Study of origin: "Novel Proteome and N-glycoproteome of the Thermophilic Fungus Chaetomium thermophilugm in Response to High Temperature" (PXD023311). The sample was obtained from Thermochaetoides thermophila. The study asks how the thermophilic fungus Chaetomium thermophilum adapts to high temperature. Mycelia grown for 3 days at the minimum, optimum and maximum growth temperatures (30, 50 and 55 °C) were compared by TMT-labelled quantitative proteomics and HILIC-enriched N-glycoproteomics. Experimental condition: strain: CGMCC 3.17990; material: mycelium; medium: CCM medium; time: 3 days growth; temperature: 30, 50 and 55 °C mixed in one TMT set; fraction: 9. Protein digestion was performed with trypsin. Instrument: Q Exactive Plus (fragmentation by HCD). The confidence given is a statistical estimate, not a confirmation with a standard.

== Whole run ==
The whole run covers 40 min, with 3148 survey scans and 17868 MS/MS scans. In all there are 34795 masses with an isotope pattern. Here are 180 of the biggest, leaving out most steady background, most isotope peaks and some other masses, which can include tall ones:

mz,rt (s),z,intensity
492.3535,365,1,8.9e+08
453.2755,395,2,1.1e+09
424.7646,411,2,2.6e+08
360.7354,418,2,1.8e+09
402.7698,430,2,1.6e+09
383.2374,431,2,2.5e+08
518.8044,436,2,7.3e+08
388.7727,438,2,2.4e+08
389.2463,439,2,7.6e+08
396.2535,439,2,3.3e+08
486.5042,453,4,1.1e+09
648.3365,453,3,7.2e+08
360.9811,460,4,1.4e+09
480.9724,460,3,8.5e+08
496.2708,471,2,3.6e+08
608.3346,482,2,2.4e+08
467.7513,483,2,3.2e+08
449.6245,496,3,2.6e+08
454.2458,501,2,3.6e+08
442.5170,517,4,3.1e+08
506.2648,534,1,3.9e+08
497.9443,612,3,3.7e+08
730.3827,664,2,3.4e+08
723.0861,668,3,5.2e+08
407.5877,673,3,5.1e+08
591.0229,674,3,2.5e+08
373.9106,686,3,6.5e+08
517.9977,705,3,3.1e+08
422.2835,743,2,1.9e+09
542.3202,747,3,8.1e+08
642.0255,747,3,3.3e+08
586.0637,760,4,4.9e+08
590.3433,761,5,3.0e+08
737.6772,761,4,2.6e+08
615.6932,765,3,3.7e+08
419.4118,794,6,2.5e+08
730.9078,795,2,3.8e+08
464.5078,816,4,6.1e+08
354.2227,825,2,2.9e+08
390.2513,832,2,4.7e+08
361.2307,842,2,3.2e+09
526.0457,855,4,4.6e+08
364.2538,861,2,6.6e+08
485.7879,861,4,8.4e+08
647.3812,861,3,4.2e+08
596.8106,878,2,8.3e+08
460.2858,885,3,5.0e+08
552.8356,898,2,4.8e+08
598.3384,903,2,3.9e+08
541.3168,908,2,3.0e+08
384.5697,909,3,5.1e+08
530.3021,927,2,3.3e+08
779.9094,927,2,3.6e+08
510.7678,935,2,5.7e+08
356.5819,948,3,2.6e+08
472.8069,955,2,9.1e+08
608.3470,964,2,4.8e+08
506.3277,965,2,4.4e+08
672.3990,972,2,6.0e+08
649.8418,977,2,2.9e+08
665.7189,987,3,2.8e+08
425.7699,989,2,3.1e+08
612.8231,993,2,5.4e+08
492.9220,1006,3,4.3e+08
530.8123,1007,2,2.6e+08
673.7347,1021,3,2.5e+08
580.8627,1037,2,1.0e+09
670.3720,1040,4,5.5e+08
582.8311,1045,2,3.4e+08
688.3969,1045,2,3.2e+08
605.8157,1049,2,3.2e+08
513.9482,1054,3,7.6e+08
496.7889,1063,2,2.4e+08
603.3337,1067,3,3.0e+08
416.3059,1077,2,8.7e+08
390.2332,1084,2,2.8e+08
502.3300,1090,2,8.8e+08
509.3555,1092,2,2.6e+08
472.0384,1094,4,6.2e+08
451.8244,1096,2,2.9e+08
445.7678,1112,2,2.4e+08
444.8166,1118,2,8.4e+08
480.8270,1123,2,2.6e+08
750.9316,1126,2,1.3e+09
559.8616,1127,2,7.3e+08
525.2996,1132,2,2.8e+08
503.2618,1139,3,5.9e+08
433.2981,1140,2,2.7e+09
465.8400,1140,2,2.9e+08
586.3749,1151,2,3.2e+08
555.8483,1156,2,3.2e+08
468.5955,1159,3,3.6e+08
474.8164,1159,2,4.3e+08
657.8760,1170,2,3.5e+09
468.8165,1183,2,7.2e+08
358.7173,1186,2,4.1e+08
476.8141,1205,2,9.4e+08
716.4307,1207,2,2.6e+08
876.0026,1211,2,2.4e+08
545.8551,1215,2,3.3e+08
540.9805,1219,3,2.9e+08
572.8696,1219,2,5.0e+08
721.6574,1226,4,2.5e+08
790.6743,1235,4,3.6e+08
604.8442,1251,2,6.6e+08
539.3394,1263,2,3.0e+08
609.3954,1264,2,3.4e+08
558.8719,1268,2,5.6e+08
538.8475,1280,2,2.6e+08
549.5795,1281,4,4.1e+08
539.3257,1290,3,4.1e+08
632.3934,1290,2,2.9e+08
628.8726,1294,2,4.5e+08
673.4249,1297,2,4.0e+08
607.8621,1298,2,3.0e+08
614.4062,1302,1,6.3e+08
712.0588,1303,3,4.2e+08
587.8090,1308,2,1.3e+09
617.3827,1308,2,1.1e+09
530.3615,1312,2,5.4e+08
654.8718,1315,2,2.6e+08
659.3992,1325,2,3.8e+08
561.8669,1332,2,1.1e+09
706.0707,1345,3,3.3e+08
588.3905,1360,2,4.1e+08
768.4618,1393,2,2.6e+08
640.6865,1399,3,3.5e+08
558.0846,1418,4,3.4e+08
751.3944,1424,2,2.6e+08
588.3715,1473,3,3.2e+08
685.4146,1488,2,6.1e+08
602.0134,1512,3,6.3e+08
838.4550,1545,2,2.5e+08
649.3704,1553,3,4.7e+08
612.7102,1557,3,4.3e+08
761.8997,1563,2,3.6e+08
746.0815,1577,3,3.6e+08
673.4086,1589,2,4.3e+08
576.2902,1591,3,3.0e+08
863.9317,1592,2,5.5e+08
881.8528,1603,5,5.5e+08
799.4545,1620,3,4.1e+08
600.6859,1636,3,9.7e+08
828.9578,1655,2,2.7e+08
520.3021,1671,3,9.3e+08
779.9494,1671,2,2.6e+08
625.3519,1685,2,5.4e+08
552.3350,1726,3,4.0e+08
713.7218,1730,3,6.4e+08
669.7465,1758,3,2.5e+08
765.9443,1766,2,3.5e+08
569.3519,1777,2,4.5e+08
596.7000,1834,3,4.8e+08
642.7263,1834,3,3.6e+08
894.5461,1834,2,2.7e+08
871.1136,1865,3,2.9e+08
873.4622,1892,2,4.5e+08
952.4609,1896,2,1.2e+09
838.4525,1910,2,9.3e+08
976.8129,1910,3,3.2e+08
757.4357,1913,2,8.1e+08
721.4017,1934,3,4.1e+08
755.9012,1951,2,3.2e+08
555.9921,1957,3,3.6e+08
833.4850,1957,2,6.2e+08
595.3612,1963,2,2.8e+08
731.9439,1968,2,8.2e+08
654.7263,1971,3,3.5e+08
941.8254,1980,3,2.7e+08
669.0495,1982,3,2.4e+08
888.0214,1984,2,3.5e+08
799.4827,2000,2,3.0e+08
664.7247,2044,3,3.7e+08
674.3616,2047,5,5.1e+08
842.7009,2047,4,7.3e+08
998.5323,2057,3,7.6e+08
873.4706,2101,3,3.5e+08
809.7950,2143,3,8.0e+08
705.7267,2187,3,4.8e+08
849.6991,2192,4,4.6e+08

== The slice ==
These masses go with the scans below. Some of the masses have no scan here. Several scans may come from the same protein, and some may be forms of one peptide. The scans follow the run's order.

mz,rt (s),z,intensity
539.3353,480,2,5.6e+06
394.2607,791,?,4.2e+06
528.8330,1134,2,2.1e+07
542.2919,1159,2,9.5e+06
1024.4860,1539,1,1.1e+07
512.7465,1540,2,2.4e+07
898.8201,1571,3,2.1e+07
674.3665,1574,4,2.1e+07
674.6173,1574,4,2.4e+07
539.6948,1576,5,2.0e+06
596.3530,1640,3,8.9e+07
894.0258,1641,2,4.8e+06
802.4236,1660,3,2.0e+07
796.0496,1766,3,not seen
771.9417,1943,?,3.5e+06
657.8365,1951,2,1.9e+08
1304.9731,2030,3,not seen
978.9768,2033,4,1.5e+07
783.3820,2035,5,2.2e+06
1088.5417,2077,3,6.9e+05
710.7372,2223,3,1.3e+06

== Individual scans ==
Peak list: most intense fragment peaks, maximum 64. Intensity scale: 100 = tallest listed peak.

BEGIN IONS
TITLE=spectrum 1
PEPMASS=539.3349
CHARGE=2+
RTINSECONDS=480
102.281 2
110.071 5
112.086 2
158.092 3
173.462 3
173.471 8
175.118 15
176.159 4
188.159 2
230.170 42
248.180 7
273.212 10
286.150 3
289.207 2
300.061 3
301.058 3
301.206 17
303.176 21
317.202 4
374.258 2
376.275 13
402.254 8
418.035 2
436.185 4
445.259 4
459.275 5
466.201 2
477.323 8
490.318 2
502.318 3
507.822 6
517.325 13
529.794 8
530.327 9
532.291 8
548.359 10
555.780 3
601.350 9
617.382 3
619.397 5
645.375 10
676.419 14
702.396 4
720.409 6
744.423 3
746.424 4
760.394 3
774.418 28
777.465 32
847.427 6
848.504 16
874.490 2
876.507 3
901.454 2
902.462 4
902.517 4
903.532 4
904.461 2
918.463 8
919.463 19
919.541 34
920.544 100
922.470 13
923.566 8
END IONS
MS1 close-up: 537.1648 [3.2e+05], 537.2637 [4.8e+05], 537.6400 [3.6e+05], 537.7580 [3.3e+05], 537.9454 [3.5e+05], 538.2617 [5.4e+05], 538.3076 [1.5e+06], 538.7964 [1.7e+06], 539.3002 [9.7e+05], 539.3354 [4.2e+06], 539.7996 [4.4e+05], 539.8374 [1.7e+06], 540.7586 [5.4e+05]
Peak annotations: y1 = 376.275; y2 = 477.323; y3 = 548.359; y4 = 619.397; y5 = 676.419; y6 = 777.465; b1 = 301.206; b2 = 402.254; b3 = 459.275; b5 = 601.350; b6 = 702.396; a1 = 273.212; a2 = 374.258; precursor-H2O++ = 530.327; tag ion = 230.170
Suggested sequence: [TMT6plex]-ATGAATK[TMT6plex] 0.99

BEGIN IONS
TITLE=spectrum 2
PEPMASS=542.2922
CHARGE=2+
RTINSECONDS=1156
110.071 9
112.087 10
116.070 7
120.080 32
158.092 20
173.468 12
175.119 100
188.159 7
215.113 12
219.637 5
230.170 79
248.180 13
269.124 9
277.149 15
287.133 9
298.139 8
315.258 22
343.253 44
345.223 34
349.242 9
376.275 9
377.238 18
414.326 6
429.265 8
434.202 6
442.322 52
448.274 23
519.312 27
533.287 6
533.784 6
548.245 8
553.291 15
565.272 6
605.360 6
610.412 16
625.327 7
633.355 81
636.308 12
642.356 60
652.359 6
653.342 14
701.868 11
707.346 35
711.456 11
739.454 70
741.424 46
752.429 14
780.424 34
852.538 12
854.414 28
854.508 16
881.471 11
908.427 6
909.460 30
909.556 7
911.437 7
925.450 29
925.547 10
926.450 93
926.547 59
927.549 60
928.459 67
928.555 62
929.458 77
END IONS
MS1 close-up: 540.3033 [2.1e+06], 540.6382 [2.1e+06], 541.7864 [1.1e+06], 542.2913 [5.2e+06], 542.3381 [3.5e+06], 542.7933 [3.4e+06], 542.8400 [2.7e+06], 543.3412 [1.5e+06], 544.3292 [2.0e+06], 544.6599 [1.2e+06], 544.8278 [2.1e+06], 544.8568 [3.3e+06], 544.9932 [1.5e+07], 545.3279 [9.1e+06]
Peak annotations: y1 = 175.119; y4 = 565.272; y5 = 636.308; y6 = 707.346; b1 = 377.238; b2 = 448.274; b3 = 519.312; b4 = 633.355; b5 = 780.424; b6 = 909.460; y1-NH3 = 158.092; y2-NH3 = 287.133; y3-NH3 = 434.202; y4-NH3 = 548.245; a1 = 349.242; a4 = 605.360; a5 = 752.429; a6 = 881.471; precursor-H2O++ = 533.287; precursor-NH3++ = 533.784; imm. R-NH3 = 112.087; imm. F = 120.080; tag ion = 230.170
Suggested sequence: [TMT6plex]-FAANFER 0.99
Looks chimeric with: [TMT6plex]-IVPAEIGR (2+, m/z 542.34): y3 = 345.223; b2 = 442.322; b4 = 610.412; y6 = 642.356; b5 = 739.454; y7 = 741.424; b6 = 852.538; b7 = 909.556

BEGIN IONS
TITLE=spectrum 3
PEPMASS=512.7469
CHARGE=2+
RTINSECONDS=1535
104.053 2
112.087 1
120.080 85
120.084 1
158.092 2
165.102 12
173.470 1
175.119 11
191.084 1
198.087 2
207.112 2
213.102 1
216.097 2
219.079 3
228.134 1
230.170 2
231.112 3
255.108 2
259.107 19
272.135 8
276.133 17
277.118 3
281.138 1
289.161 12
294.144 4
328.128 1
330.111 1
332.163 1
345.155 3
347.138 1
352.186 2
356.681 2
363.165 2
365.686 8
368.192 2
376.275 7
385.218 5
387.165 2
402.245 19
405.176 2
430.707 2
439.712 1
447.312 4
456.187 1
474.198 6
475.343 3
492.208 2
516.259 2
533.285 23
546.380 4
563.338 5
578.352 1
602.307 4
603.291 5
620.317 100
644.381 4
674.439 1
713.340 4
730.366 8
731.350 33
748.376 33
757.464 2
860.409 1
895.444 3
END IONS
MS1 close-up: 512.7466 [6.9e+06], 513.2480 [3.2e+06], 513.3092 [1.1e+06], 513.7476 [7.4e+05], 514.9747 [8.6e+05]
Peak annotations: y1 = 175.119; y2 = 289.161; y3 = 402.245; y4 = 533.285; y5 = 620.317; y6 = 748.376; y7 = 895.444; b2 = 277.118; b3 = 405.176; b4 = 492.208; y1-NH3 = 158.092; y2-NH3 = 272.135; y3-NH3 = 385.218; y4-NH3 = 516.259; y5-H2O = 602.307; y5-NH3 = 603.291; y6-H2O = 730.366; y6-NH3 = 731.350; y6-H2O++ = 365.686; y7-NH3++ = 439.712; b2-H2O = 259.107; b3-H2O = 387.165; b4-H2O = 474.198; int. SM-CO = 191.084; int. QS-H2O = 198.087; int. QS = 216.097; int. SM = 219.079; int. LN = 228.134; int. FQ = 276.133; int. SML = 332.163; int. FQS-H2O = 345.155; int. QSM = 347.138; int. FQS = 363.165; imm. M = 104.053; imm. R-NH3 = 112.087; imm. F = 120.080
Suggested sequence: [Acetyl]-SFQSMLNR 0.99

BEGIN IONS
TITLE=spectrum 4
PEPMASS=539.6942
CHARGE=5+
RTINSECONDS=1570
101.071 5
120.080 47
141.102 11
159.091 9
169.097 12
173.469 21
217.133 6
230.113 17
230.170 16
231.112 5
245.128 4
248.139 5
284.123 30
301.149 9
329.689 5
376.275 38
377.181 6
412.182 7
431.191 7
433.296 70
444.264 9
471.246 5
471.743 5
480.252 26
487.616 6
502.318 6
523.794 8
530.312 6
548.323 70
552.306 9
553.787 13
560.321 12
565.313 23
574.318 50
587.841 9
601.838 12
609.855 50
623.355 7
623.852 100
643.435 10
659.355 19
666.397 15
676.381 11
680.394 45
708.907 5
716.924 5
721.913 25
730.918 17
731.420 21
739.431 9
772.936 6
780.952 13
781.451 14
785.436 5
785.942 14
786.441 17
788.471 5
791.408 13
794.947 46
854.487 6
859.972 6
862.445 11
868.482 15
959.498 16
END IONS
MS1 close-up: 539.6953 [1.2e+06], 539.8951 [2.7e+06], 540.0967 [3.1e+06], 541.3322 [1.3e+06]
Peak annotations: y1 = 376.275; y2 = 433.296; y3 = 548.323; y4 = 676.381; y5 = 791.408; y6 = 862.445; y7 = 959.498; y7++ = 480.252; y8++ = 553.787; b2 = 444.264; b7++ = 523.794; b8++ = 574.318; b9++ = 623.852; b10++ = 680.394; b11++ = 730.918; b12++ = 794.947; b13++ = 868.482; y3-H2O = 530.312; y4-NH3 = 659.355; y7-H2O++ = 471.246; y7-NH3++ = 471.743; b5-NH3 = 785.436; b8-H2O++ = 565.313; b11-H2O++ = 721.913; b12-H2O++ = 785.942; b12-NH3++ = 786.441; b13-NH3++ = 859.972; int. PA-CO = 141.102; int. PA = 169.097; int. PF-CO = 217.133; int. TQ = 230.113; int. PF = 245.128; int. PAD = 284.123; int. TQF = 377.181; int. PADQ = 412.182; int. FPAD = 431.191; imm. Q = 101.071; imm. F = 120.080; tag ion = 230.170; b11++ isotope = 731.420
Suggested sequence: [TMT6plex]-VDTTRPFTVITQFPADQN[Deamidated]GK[TMT6plex] 0.99

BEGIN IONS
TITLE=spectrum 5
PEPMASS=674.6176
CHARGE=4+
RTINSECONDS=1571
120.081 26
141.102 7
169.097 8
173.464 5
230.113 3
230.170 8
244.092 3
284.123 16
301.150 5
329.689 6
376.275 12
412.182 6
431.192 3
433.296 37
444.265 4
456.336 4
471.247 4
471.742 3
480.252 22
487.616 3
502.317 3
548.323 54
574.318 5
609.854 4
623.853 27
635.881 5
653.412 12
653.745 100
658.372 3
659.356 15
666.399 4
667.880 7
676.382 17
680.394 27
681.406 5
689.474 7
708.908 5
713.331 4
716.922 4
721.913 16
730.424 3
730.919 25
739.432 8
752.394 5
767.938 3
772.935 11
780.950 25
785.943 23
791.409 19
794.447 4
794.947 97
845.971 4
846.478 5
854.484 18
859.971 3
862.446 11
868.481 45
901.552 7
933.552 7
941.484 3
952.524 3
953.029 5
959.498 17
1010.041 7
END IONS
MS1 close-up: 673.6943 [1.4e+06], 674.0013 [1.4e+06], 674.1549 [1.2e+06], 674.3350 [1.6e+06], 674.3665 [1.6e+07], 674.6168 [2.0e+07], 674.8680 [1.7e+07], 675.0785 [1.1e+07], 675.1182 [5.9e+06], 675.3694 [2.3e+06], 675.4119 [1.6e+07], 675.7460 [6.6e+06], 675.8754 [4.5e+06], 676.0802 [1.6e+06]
Peak annotations: y1 = 376.275; y2 = 433.296; y3 = 548.323; y4 = 676.382; y5 = 791.409; y6 = 862.446; y7 = 959.498; y7++ = 480.252; b2 = 444.265; b8++ = 574.318; b9++ = 623.853; b10++ = 680.394; b11++ = 730.919; b12++ = 794.947; b13++ = 868.481; b15++ = 952.524; b16++ = 1010.041; y4-H2O = 658.372; y4-NH3 = 659.356; y7-H2O = 941.484; y7-H2O++ = 471.247; y7-NH3++ = 471.742; b11-H2O++ = 721.913; b12-H2O++ = 785.943; b13-NH3++ = 859.971; int. PA-CO = 141.102; int. PA = 169.097; int. TQ = 230.113; int. DQ = 244.092; int. PAD = 284.123; int. PADQ = 412.182; int. FPAD = 431.192; imm. F = 120.081; tag ion = 230.170; b15++ isotope = 953.029
Suggested sequence: [TMT6plex]-VDTTRPFTVITQFPADQN[Deamidated]GK[TMT6plex] picked at isotope +1 0.90

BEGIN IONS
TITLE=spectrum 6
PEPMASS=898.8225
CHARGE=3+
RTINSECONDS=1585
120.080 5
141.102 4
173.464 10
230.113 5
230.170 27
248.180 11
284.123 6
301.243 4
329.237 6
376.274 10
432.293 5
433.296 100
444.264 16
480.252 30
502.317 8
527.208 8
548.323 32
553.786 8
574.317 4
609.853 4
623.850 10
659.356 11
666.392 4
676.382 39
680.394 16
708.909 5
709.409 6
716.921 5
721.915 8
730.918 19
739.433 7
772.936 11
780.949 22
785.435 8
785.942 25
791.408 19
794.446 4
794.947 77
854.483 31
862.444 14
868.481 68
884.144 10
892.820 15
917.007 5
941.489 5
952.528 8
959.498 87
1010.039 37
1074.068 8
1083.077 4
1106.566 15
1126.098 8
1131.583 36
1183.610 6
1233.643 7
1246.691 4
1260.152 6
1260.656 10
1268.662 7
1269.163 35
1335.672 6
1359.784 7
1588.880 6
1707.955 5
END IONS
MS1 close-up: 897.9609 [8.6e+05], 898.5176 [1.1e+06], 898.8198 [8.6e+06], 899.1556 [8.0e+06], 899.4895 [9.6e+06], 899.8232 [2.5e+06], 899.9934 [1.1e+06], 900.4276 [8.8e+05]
The same neutral mass as scan 4, at another charge and at about the same time. The peaks in common include scan 4's y2, y3, y4, y5, y6, y7, y7++ and y8++.
Peak annotations: y1 = 376.274; y2 = 433.296; y3 = 548.323; y4 = 676.382; y5 = 791.408; y6 = 862.444; y7 = 959.498; y7++ = 480.252; y8 = 1106.566; y8++ = 553.786; y10 = 1335.672; y18++ = 1126.098; y19++ = 1183.610; b1 = 329.237; b2 = 444.264; b8++ = 574.317; b9 = 1246.691; b9++ = 623.850; b10 = 1359.784; b10++ = 680.394; b11++ = 730.918; b12 = 1588.880; b12++ = 794.947; b13++ = 868.481; b14++ = 917.007; b15++ = 952.528; b16++ = 1010.039; b17++ = 1074.068; b18++ = 1131.583; y4-NH3 = 659.356; y7-H2O = 941.489; b5-NH3 = 785.435; b11-H2O++ = 721.915; b12-H2O++ = 785.942; a1 = 301.243; precursor-H2O+++ = 892.820; int. TQ = 230.113; int. PAD = 284.123; int. PADQN[Deamidated] = 527.208; imm. F = 120.080; tag ion = 230.170
Suggested sequence: [TMT6plex]-VDTTRPFTVITQFPADQN[Deamidated]GK[TMT6plex] 0.99

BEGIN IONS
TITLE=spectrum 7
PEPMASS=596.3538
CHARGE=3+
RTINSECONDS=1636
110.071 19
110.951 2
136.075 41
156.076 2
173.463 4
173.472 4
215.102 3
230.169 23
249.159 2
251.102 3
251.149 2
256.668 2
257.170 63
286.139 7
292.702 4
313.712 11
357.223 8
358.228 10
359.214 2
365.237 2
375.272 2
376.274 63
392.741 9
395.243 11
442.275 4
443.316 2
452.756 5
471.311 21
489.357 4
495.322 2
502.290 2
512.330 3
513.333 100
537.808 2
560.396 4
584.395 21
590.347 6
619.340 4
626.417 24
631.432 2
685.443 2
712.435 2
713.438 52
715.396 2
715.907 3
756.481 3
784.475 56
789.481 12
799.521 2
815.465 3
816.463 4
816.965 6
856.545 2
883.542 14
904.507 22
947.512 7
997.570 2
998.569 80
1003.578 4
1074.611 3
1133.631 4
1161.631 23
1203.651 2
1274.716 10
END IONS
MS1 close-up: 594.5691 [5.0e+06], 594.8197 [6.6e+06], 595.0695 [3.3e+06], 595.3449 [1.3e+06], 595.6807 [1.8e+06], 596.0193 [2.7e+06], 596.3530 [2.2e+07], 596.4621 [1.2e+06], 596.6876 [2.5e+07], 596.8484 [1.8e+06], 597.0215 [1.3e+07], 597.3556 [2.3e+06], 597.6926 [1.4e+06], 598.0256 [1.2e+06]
Peak annotations: y1 = 376.274; y2 = 513.333; y2++ = 257.170; y3 = 626.417; y3++ = 313.712; y4 = 789.481; y4++ = 395.243; y5 = 904.507; y5++ = 452.756; y6 = 1003.578; y6++ = 502.290; y7 = 1074.611; y7++ = 537.808; y8 = 1203.651; b1 = 358.228; b2 = 471.311; b3 = 584.395; b4 = 713.438; b5 = 784.475; b6 = 883.542; b7 = 998.569; b8 = 1161.631; b9 = 1274.716; y2-H2O = 495.322; a2 = 443.316; a4 = 685.443; a5 = 756.481; a8 = 1133.631; precursor-H2O+++ = 590.347; int. VD = 215.102; int. LH = 251.149; int. AVD = 286.139; imm. H = 110.071; imm. Y = 136.075; tag ion = 230.169
Suggested sequence: [TMT6plex]-QILEAVDYLHK[TMT6plex] 0.99

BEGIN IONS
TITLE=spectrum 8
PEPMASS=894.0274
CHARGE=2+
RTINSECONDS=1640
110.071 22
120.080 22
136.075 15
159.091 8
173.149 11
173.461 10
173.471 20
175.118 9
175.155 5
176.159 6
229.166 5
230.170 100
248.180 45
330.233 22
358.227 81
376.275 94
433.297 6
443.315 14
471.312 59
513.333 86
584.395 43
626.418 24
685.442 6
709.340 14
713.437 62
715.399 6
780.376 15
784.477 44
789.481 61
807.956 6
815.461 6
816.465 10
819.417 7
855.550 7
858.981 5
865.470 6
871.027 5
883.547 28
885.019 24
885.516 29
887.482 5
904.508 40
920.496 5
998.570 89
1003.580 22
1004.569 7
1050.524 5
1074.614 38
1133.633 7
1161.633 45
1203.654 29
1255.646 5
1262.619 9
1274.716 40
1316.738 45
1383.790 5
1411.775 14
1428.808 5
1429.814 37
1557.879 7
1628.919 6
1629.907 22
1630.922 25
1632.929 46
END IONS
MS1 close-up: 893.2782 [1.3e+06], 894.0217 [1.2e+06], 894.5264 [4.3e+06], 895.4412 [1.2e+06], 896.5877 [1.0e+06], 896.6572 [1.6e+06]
The same neutral mass as scan 7, at another charge and at about the same time. Shared peaks include scan 7's y1, y2, y3, y4, y5, y6, y7 and y8.
Peak annotations: y1 = 376.275; y2 = 513.333; y3 = 626.418; y4 = 789.481; y5 = 904.508; y6 = 1003.580; y7 = 1074.614; y8 = 1203.654; y9 = 1316.738; y10 = 1429.814; b1 = 358.227; b2 = 471.312; b3 = 584.395; b4 = 713.437; b5 = 784.477; b6 = 883.547; b7 = 998.570; b8 = 1161.633; b9 = 1274.716; b10 = 1411.775; y5-NH3 = 887.482; a1 = 330.233; a2 = 443.315; a4 = 685.442; a6 = 855.550; a8 = 1133.633; precursor-H2O++ = 885.019; precursor-NH3++ = 885.516; imm. H = 110.071; imm. Y = 136.075; tag ion = 230.170
Suggested sequence: [TMT6plex]-QILEAVDYLHK[TMT6plex] 0.99

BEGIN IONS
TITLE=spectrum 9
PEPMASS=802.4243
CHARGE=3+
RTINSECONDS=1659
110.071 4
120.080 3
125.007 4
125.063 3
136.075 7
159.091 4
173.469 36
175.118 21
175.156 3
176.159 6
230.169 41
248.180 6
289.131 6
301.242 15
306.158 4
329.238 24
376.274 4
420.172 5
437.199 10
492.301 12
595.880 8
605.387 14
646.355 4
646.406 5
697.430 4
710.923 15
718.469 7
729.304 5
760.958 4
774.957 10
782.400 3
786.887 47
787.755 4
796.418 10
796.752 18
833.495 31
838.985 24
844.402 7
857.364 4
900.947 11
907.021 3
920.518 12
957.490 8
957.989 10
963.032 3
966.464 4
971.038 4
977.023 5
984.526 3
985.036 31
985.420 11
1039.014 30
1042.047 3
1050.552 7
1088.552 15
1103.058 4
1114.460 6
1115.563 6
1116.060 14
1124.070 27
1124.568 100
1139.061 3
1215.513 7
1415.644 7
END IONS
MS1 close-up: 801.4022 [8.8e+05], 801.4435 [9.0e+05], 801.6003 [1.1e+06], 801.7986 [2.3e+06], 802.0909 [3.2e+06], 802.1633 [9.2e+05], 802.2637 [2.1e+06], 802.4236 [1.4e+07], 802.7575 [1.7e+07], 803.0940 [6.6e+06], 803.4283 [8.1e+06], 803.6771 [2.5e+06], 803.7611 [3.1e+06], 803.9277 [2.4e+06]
Peak annotations: y1 = 175.118; y2 = 306.158; y3 = 437.199; y5 = 729.304; y6 = 857.364; y7 = 985.420; y8 = 1114.460; y9 = 1215.513; y10++ = 786.887; y11++ = 844.402; y12++ = 900.947; y13++ = 957.490; y14++ = 1039.014; b1 = 329.238; b2 = 492.301; b3 = 605.387; b4 = 718.469; b5 = 833.495; b6++ = 595.880; b7++ = 646.406; b8++ = 710.923; b9++ = 774.957; b10++ = 838.985; b11++ = 920.518; b12++ = 985.036; b13++ = 1050.552; y2-NH3 = 289.131; y3-NH3 = 420.172; b13-NH3++ = 1042.047; a1 = 301.242; precursor-H2O+++ = 796.418; precursor-NH3+++ = 796.752; imm. Y = 136.075; tag ion = 230.169; y13++ isotope = 957.989
Suggested sequence: [TMT6plex]-VYLLDK[TMT6plex]TEQQYEMMR 0.99

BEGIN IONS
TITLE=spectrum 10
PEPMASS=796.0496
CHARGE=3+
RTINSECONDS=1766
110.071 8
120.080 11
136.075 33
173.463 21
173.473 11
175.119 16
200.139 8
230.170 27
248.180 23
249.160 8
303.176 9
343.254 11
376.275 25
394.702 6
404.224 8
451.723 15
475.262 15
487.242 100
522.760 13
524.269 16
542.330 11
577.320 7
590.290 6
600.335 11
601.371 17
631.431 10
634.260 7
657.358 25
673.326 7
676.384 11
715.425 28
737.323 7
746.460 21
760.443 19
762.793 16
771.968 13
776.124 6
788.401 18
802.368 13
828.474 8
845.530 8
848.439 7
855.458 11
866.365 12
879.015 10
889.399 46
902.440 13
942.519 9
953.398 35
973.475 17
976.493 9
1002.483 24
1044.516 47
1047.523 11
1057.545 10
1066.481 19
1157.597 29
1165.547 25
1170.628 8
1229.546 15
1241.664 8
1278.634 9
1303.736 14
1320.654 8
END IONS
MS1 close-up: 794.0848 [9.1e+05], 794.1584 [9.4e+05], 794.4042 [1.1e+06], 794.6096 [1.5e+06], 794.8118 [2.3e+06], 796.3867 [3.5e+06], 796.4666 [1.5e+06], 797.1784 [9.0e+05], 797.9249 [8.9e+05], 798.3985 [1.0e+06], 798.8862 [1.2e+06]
Peak annotations: y1 = 175.119; y3 = 303.176; y4 = 404.224; y5 = 475.262; y6 = 590.290; y7 = 737.323; y8 = 866.365; y9 = 953.398; y10 = 1066.481; y11 = 1229.546; b1 = 343.254; b3 = 600.335; b4 = 657.358; b5 = 788.401; b6 = 902.440; b7 = 973.475; b8 = 1044.516; b9 = 1157.597; b10 = 1320.654; y7-CH4SO = 673.326; y8-CH4SO = 802.368; y9-CH4SO = 889.399; y10-CH4SO = 1002.483; y11-CH4SO = 1165.547; y12-CH4SO = 1278.634; imm. Y = 136.075; tag ion = 230.170
Suggested sequence: [TMT6plex]-LPC[Carbamidomethyl]GMNAALYLSEM[Oxidation]DATGAR 0.99

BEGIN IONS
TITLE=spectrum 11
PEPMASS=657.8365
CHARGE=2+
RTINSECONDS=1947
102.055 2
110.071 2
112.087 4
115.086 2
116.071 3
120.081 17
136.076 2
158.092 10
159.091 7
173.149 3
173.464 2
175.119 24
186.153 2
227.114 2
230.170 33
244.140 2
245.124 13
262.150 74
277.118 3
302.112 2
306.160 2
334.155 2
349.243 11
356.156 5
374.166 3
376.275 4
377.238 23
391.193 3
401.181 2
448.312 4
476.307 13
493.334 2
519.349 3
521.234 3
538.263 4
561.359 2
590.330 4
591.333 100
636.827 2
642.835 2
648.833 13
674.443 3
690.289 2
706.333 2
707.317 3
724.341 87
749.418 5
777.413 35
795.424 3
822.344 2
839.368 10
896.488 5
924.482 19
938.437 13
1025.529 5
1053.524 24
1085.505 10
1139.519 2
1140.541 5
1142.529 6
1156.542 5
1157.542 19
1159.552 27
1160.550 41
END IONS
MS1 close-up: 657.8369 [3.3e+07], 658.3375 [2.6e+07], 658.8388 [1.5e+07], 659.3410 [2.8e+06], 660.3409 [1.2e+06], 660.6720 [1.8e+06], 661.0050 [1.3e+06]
Peak annotations: y1 = 175.119; y2 = 262.150; y3 = 391.193; y4 = 538.263; y5 = 724.341; y6 = 839.368; y7 = 938.437; b1 = 377.238; b2 = 476.307; b3 = 591.333; b4 = 777.413; b5 = 924.482; b6 = 1053.524; y1-NH3 = 158.092; y2-H2O = 244.140; y2-NH3 = 245.124; y3-NH3 = 374.166; y4-NH3 = 521.234; y5-H2O = 706.333; y5-NH3 = 707.317; y6-NH3 = 822.344; a1 = 349.243; a2 = 448.312; a4 = 749.418; a5 = 896.488; a6 = 1025.529; precursor-H2O++ = 648.833; int. FE = 277.118; int. DW = 302.112; int. WF-CO = 306.160; int. WF = 334.155; int. VDW = 401.181; imm. E = 102.055; imm. R-NH3 = 112.087; imm. F = 120.081; imm. W = 159.091; tag ion = 230.170
Suggested sequence: [TMT6plex]-FVDWFESR 0.99

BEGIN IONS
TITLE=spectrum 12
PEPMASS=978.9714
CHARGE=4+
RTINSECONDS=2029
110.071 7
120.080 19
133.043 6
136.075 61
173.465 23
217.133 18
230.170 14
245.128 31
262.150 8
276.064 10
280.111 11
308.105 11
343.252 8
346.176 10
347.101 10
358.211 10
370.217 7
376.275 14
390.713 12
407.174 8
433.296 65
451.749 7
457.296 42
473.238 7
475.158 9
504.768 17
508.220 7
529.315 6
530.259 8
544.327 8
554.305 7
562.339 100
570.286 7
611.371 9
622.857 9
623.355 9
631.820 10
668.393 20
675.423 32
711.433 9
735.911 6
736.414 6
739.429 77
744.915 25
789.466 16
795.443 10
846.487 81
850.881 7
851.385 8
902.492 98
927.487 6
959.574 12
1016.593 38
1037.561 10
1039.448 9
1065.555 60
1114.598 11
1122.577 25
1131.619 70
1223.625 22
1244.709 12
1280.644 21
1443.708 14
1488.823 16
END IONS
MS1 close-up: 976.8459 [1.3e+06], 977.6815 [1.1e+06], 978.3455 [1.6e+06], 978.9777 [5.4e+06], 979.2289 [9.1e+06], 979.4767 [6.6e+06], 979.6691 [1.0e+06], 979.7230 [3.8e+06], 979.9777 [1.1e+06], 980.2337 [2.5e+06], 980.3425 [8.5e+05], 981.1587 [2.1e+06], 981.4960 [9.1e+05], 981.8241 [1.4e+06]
Peak annotations: y1 = 376.275; y2 = 433.296; y3 = 562.339; y4 = 675.423; y5 = 789.466; y6 = 846.487; y7 = 959.574; y8 = 1016.593; y9 = 1131.619; y10 = 1244.709; y10++ = 622.857; y12 = 1488.823; y12++ = 744.915; y13++ = 795.443; b1 = 343.252; b2 = 457.296; b4 = 611.371; b5 = 668.393; b6 = 739.429; b7 = 902.492; b8 = 1065.555; b9 = 1122.577; b10 = 1223.625; b11 = 1280.644; b12 = 1443.708; y3-H2O = 544.327; y9-NH3 = 1114.598; y12-H2O++ = 735.911; a6 = 711.433; a8 = 1037.561; int. PF-CO = 217.133; int. PF = 245.128; int. C[Carbamidomethyl]D = 276.064; int. C[Carbamidomethyl]F-CO = 280.111; int. C[Carbamidomethyl]F = 308.105; int. TPF = 346.176; int. C[Carbamidomethyl]DA = 347.101; int. PFI = 358.211; int. C[Carbamidomethyl]FV = 407.174; int. PFIN[Deamidated] = 473.238; int. C[Carbamidomethyl]DAQ = 475.158; int. C[Carbamidomethyl]FVT = 508.220; int. PFIN[Deamidated]G = 530.259; imm. F = 120.080; imm. C(cam) = 133.043; imm. Y = 136.075; tag ion = 230.170; y10++ isotope = 623.355; y12-H2O++ isotope = 736.414
Suggested sequence: [TMT6plex]-LNPGGAYYGTGYC[Carbamidomethyl]DAQC[Carbamidomethyl]FVTPFIN[Deamidated]GIGNIEGK[TMT6plex] 0.90

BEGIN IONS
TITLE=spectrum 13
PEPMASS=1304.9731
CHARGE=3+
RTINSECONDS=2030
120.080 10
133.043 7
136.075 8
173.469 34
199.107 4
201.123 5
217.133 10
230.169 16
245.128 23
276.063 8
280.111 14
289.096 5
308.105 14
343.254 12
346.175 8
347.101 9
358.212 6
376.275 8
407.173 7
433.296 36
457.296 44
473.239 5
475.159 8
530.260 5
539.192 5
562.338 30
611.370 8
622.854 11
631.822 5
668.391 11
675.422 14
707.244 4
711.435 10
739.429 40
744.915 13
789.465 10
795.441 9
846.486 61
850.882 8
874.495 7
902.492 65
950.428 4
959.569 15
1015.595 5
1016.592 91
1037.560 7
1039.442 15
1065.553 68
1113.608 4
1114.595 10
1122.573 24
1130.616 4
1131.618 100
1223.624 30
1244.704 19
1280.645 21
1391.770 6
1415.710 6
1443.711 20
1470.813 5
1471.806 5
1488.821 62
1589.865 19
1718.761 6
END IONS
The same neutral mass as scan 12, at another charge and at about the same time. Shared peaks include that scan's y7, y8, y9, y10, y10++, y12, y12++ and y13++.
Peak annotations: y1 = 376.275; y2 = 433.296; y3 = 562.338; y4 = 675.422; y5 = 789.465; y6 = 846.486; y7 = 959.569; y8 = 1016.592; y9 = 1131.618; y10 = 1244.704; y10++ = 622.854; y11 = 1391.770; y12 = 1488.821; y12++ = 744.915; y13 = 1589.865; y13++ = 795.441; b1 = 343.254; b2 = 457.296; b4 = 611.370; b5 = 668.391; b6 = 739.429; b7 = 902.492; b8 = 1065.553; b9 = 1122.573; b10 = 1223.624; b11 = 1280.645; b12 = 1443.711; b14 = 1718.761; y9-H2O = 1113.608; y9-NH3 = 1114.595; y12-H2O = 1470.813; y12-NH3 = 1471.806; a6 = 711.435; a7 = 874.495; a8 = 1037.560; a12 = 1415.710; int. TP = 199.107; int. VT = 201.123; int. PF-CO = 217.133; int. PF = 245.128; int. C[Carbamidomethyl]D = 276.063; int. C[Carbamidomethyl]F-CO = 280.111; int. QC[Carbamidomethyl] = 289.096; int. C[Carbamidomethyl]F = 308.105; int. TPF = 346.175; int. C[Carbamidomethyl]DA = 347.101; int. PFI = 358.212; int. C[Carbamidomethyl]FV = 407.173; int. PFIN[Deamidated] = 473.239; int. C[Carbamidomethyl]DAQ = 475.159; int. PFIN[Deamidated]G = 530.260; imm. F = 120.080; imm. C(cam) = 133.043; imm. Y = 136.075; tag ion = 230.169
Suggested sequence: [TMT6plex]-LNPGGAYYGTGYC[Carbamidomethyl]DAQC[Carbamidomethyl]FVTPFIN[Deamidated]GIGNIEGK[TMT6plex] 0.99

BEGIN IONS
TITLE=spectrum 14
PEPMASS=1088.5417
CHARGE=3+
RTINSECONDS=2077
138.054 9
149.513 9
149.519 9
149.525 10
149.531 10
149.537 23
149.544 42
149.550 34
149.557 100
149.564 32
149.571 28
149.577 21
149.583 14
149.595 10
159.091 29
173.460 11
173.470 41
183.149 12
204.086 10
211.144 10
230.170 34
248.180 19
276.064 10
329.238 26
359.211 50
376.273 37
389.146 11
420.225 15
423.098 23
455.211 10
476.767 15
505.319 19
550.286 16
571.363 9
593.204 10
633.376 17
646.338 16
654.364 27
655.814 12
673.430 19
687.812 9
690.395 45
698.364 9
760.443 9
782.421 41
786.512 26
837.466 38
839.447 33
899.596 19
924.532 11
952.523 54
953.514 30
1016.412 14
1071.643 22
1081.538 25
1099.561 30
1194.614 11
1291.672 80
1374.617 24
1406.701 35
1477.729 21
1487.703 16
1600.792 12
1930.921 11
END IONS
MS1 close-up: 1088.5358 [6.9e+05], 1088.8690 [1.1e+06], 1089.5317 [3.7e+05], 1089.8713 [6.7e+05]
Peak annotations: y1 = 376.273; y2 = 505.319; y3 = 633.376; y4 = 690.395; y5 = 837.466; y7 = 1081.538; y8 = 1194.614; y9 = 1291.672; y9++ = 646.338; y10 = 1406.701; y11 = 1477.729; b1 = 359.211; b4 = 654.364; b5 = 782.421; b6 = 839.447; b7 = 952.523; b8 = 1099.561; b10 = 1374.617; b11 = 1487.703; b12 = 1600.792; a7 = 924.532; int. PL-CO = 183.149; int. PL = 211.144; int. C[Carbamidomethyl]D = 276.064; int. C[Carbamidomethyl]DI = 389.146; int. M[Oxidation]C[Carbamidomethyl]D = 423.098; int. DPLE = 455.211; imm. W = 159.091; tag ion = 230.170
Suggested sequence: [TMT6plex]-EPPTQGLM[Oxidation]C[Carbamidomethyl]DILWADPLEDFGQEK[TMT6plex] 0.90

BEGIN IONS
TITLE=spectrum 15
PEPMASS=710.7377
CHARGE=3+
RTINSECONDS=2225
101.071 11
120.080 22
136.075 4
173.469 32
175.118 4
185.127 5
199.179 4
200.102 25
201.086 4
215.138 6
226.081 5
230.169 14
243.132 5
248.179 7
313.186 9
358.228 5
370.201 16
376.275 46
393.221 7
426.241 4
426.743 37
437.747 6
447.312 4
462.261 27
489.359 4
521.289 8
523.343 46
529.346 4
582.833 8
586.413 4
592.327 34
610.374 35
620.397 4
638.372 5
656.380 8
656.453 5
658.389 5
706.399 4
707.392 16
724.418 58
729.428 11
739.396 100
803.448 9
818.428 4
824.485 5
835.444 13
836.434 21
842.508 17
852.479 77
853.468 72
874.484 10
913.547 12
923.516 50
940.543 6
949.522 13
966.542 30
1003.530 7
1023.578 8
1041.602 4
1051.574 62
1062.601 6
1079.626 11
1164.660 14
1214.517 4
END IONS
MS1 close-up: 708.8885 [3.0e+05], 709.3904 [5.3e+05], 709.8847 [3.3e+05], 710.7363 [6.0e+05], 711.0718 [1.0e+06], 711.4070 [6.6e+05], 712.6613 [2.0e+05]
Peak annotations: y1 = 376.275; y2 = 523.343; y3 = 610.374; y4 = 724.418; y6 = 966.542; y7 = 1079.626; b1 = 358.228; b2 = 521.289; b3 = 592.327; b4 = 739.396; b5 = 852.479; b6 = 923.516; b7 = 1051.574; b8 = 1164.660; y4-NH3 = 707.392; y5-NH3 = 836.434; y6-NH3 = 949.522; y7-NH3 = 1062.601; a5 = 824.485; a7 = 1023.578; int. LA = 185.127; int. AQ = 200.102; int. LE-CO = 215.138; int. LE = 243.132; int. LAQ = 313.186; imm. Q = 101.071; imm. F = 120.080; imm. Y = 136.075; tag ion = 230.169
Suggested sequence: [TMT6plex]-QYAFLAQLLENSFK[TMT6plex] 0.99

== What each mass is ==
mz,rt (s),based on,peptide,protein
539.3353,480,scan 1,[TMT6plex]-ATGAATK[TMT6plex],Glucanase (G0S9G3)
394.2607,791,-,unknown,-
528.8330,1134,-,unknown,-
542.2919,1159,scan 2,[TMT6plex]-FAANFER,Mediator of RNA polymerase II transcription subunit 1 (G0SEC7)
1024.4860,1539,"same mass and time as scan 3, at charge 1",[Acetyl]-SFQSMLNR,calcium/calmodulin-dependent protein kinase (G0SCM6)
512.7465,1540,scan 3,[Acetyl]-SFQSMLNR,calcium/calmodulin-dependent protein kinase (G0SCM6)
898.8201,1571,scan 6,[TMT6plex]-VDTTRPFTVITQFPADQN[Deamidated]GK[TMT6plex],Glucanase (G0S9G3)
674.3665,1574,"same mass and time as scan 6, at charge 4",[TMT6plex]-VDTTRPFTVITQFPADQN[Deamidated]GK[TMT6plex],Glucanase (G0S9G3)
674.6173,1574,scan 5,[TMT6plex]-VDTTRPFTVITQFPADQN[Deamidated]GK[TMT6plex] picked at isotope +1,Glucanase (G0S9G3)
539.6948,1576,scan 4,[TMT6plex]-VDTTRPFTVITQFPADQN[Deamidated]GK[TMT6plex],Glucanase (G0S9G3)
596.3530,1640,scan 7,[TMT6plex]-QILEAVDYLHK[TMT6plex],calcium/calmodulin-dependent protein kinase (G0SCM6)
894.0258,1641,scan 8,[TMT6plex]-QILEAVDYLHK[TMT6plex],calcium/calmodulin-dependent protein kinase (G0SCM6)
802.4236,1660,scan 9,[TMT6plex]-VYLLDK[TMT6plex]TEQQYEMMR,Glucanase (G0S9G3)
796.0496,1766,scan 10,[TMT6plex]-LPC[Carbamidomethyl]GMNAALYLSEM[Oxidation]DATGAR,Glucanase (G0S9G3)
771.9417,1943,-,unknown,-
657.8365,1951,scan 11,[TMT6plex]-FVDWFESR,calcium/calmodulin-dependent protein kinase (G0SCM6)
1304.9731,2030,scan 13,[TMT6plex]-LNPGGAYYGTGYC[Carbamidomethyl]DAQC[Carbamidomethyl]FVTPFIN[Deamidated]GIGNIEGK[TMT6plex],Glucanase (G0S9G3)
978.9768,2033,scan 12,[TMT6plex]-LNPGGAYYGTGYC[Carbamidomethyl]DAQC[Carbamidomethyl]FVTPFIN[Deamidated]GIGNIEGK[TMT6plex],Glucanase (G0S9G3)
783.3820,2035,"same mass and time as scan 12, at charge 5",[TMT6plex]-LNPGGAYYGTGYC[Carbamidomethyl]DAQC[Carbamidomethyl]FVTPFIN[Deamidated]GIGNIEGK[TMT6plex],Glucanase (G0S9G3)
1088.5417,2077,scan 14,[TMT6plex]-EPPTQGLM[Oxidation]C[Carbamidomethyl]DILWADPLEDFGQEK[TMT6plex],Serine/threonine-protein phosphatase (G0SGT5)
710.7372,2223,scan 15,[TMT6plex]-QYAFLAQLLENSFK[TMT6plex],Mediator of RNA polymerase II transcription subunit 1 (G0SEC7)

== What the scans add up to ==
- Scans 1, 4, 5, 6, 9, 10, 12 and 13: 5 peptides of Glucanase (CTHT_0045780, G0S9G3, Chaetomium thermophilum). These scans cover residues 123-137, 152-171, 174-205, 274-293 and 331-337 of its 425 residues.
- Scans 2 and 15: 2 peptides of Mediator of RNA polymerase II transcription subunit 1 (CTHT_0063280, G0SEC7, Chaetomium thermophilum). These scans cover residues 224-230 and 554-567 of its 736 residues.
- Scans 3, 7, 8 and 11: 3 peptides of calcium/calmodulin-dependent protein kinase (CTHT_0057770, G0SCM6, Chaetomium thermophilum). These scans cover residues 2-9, 82-89 and 125-135 of its 413 residues.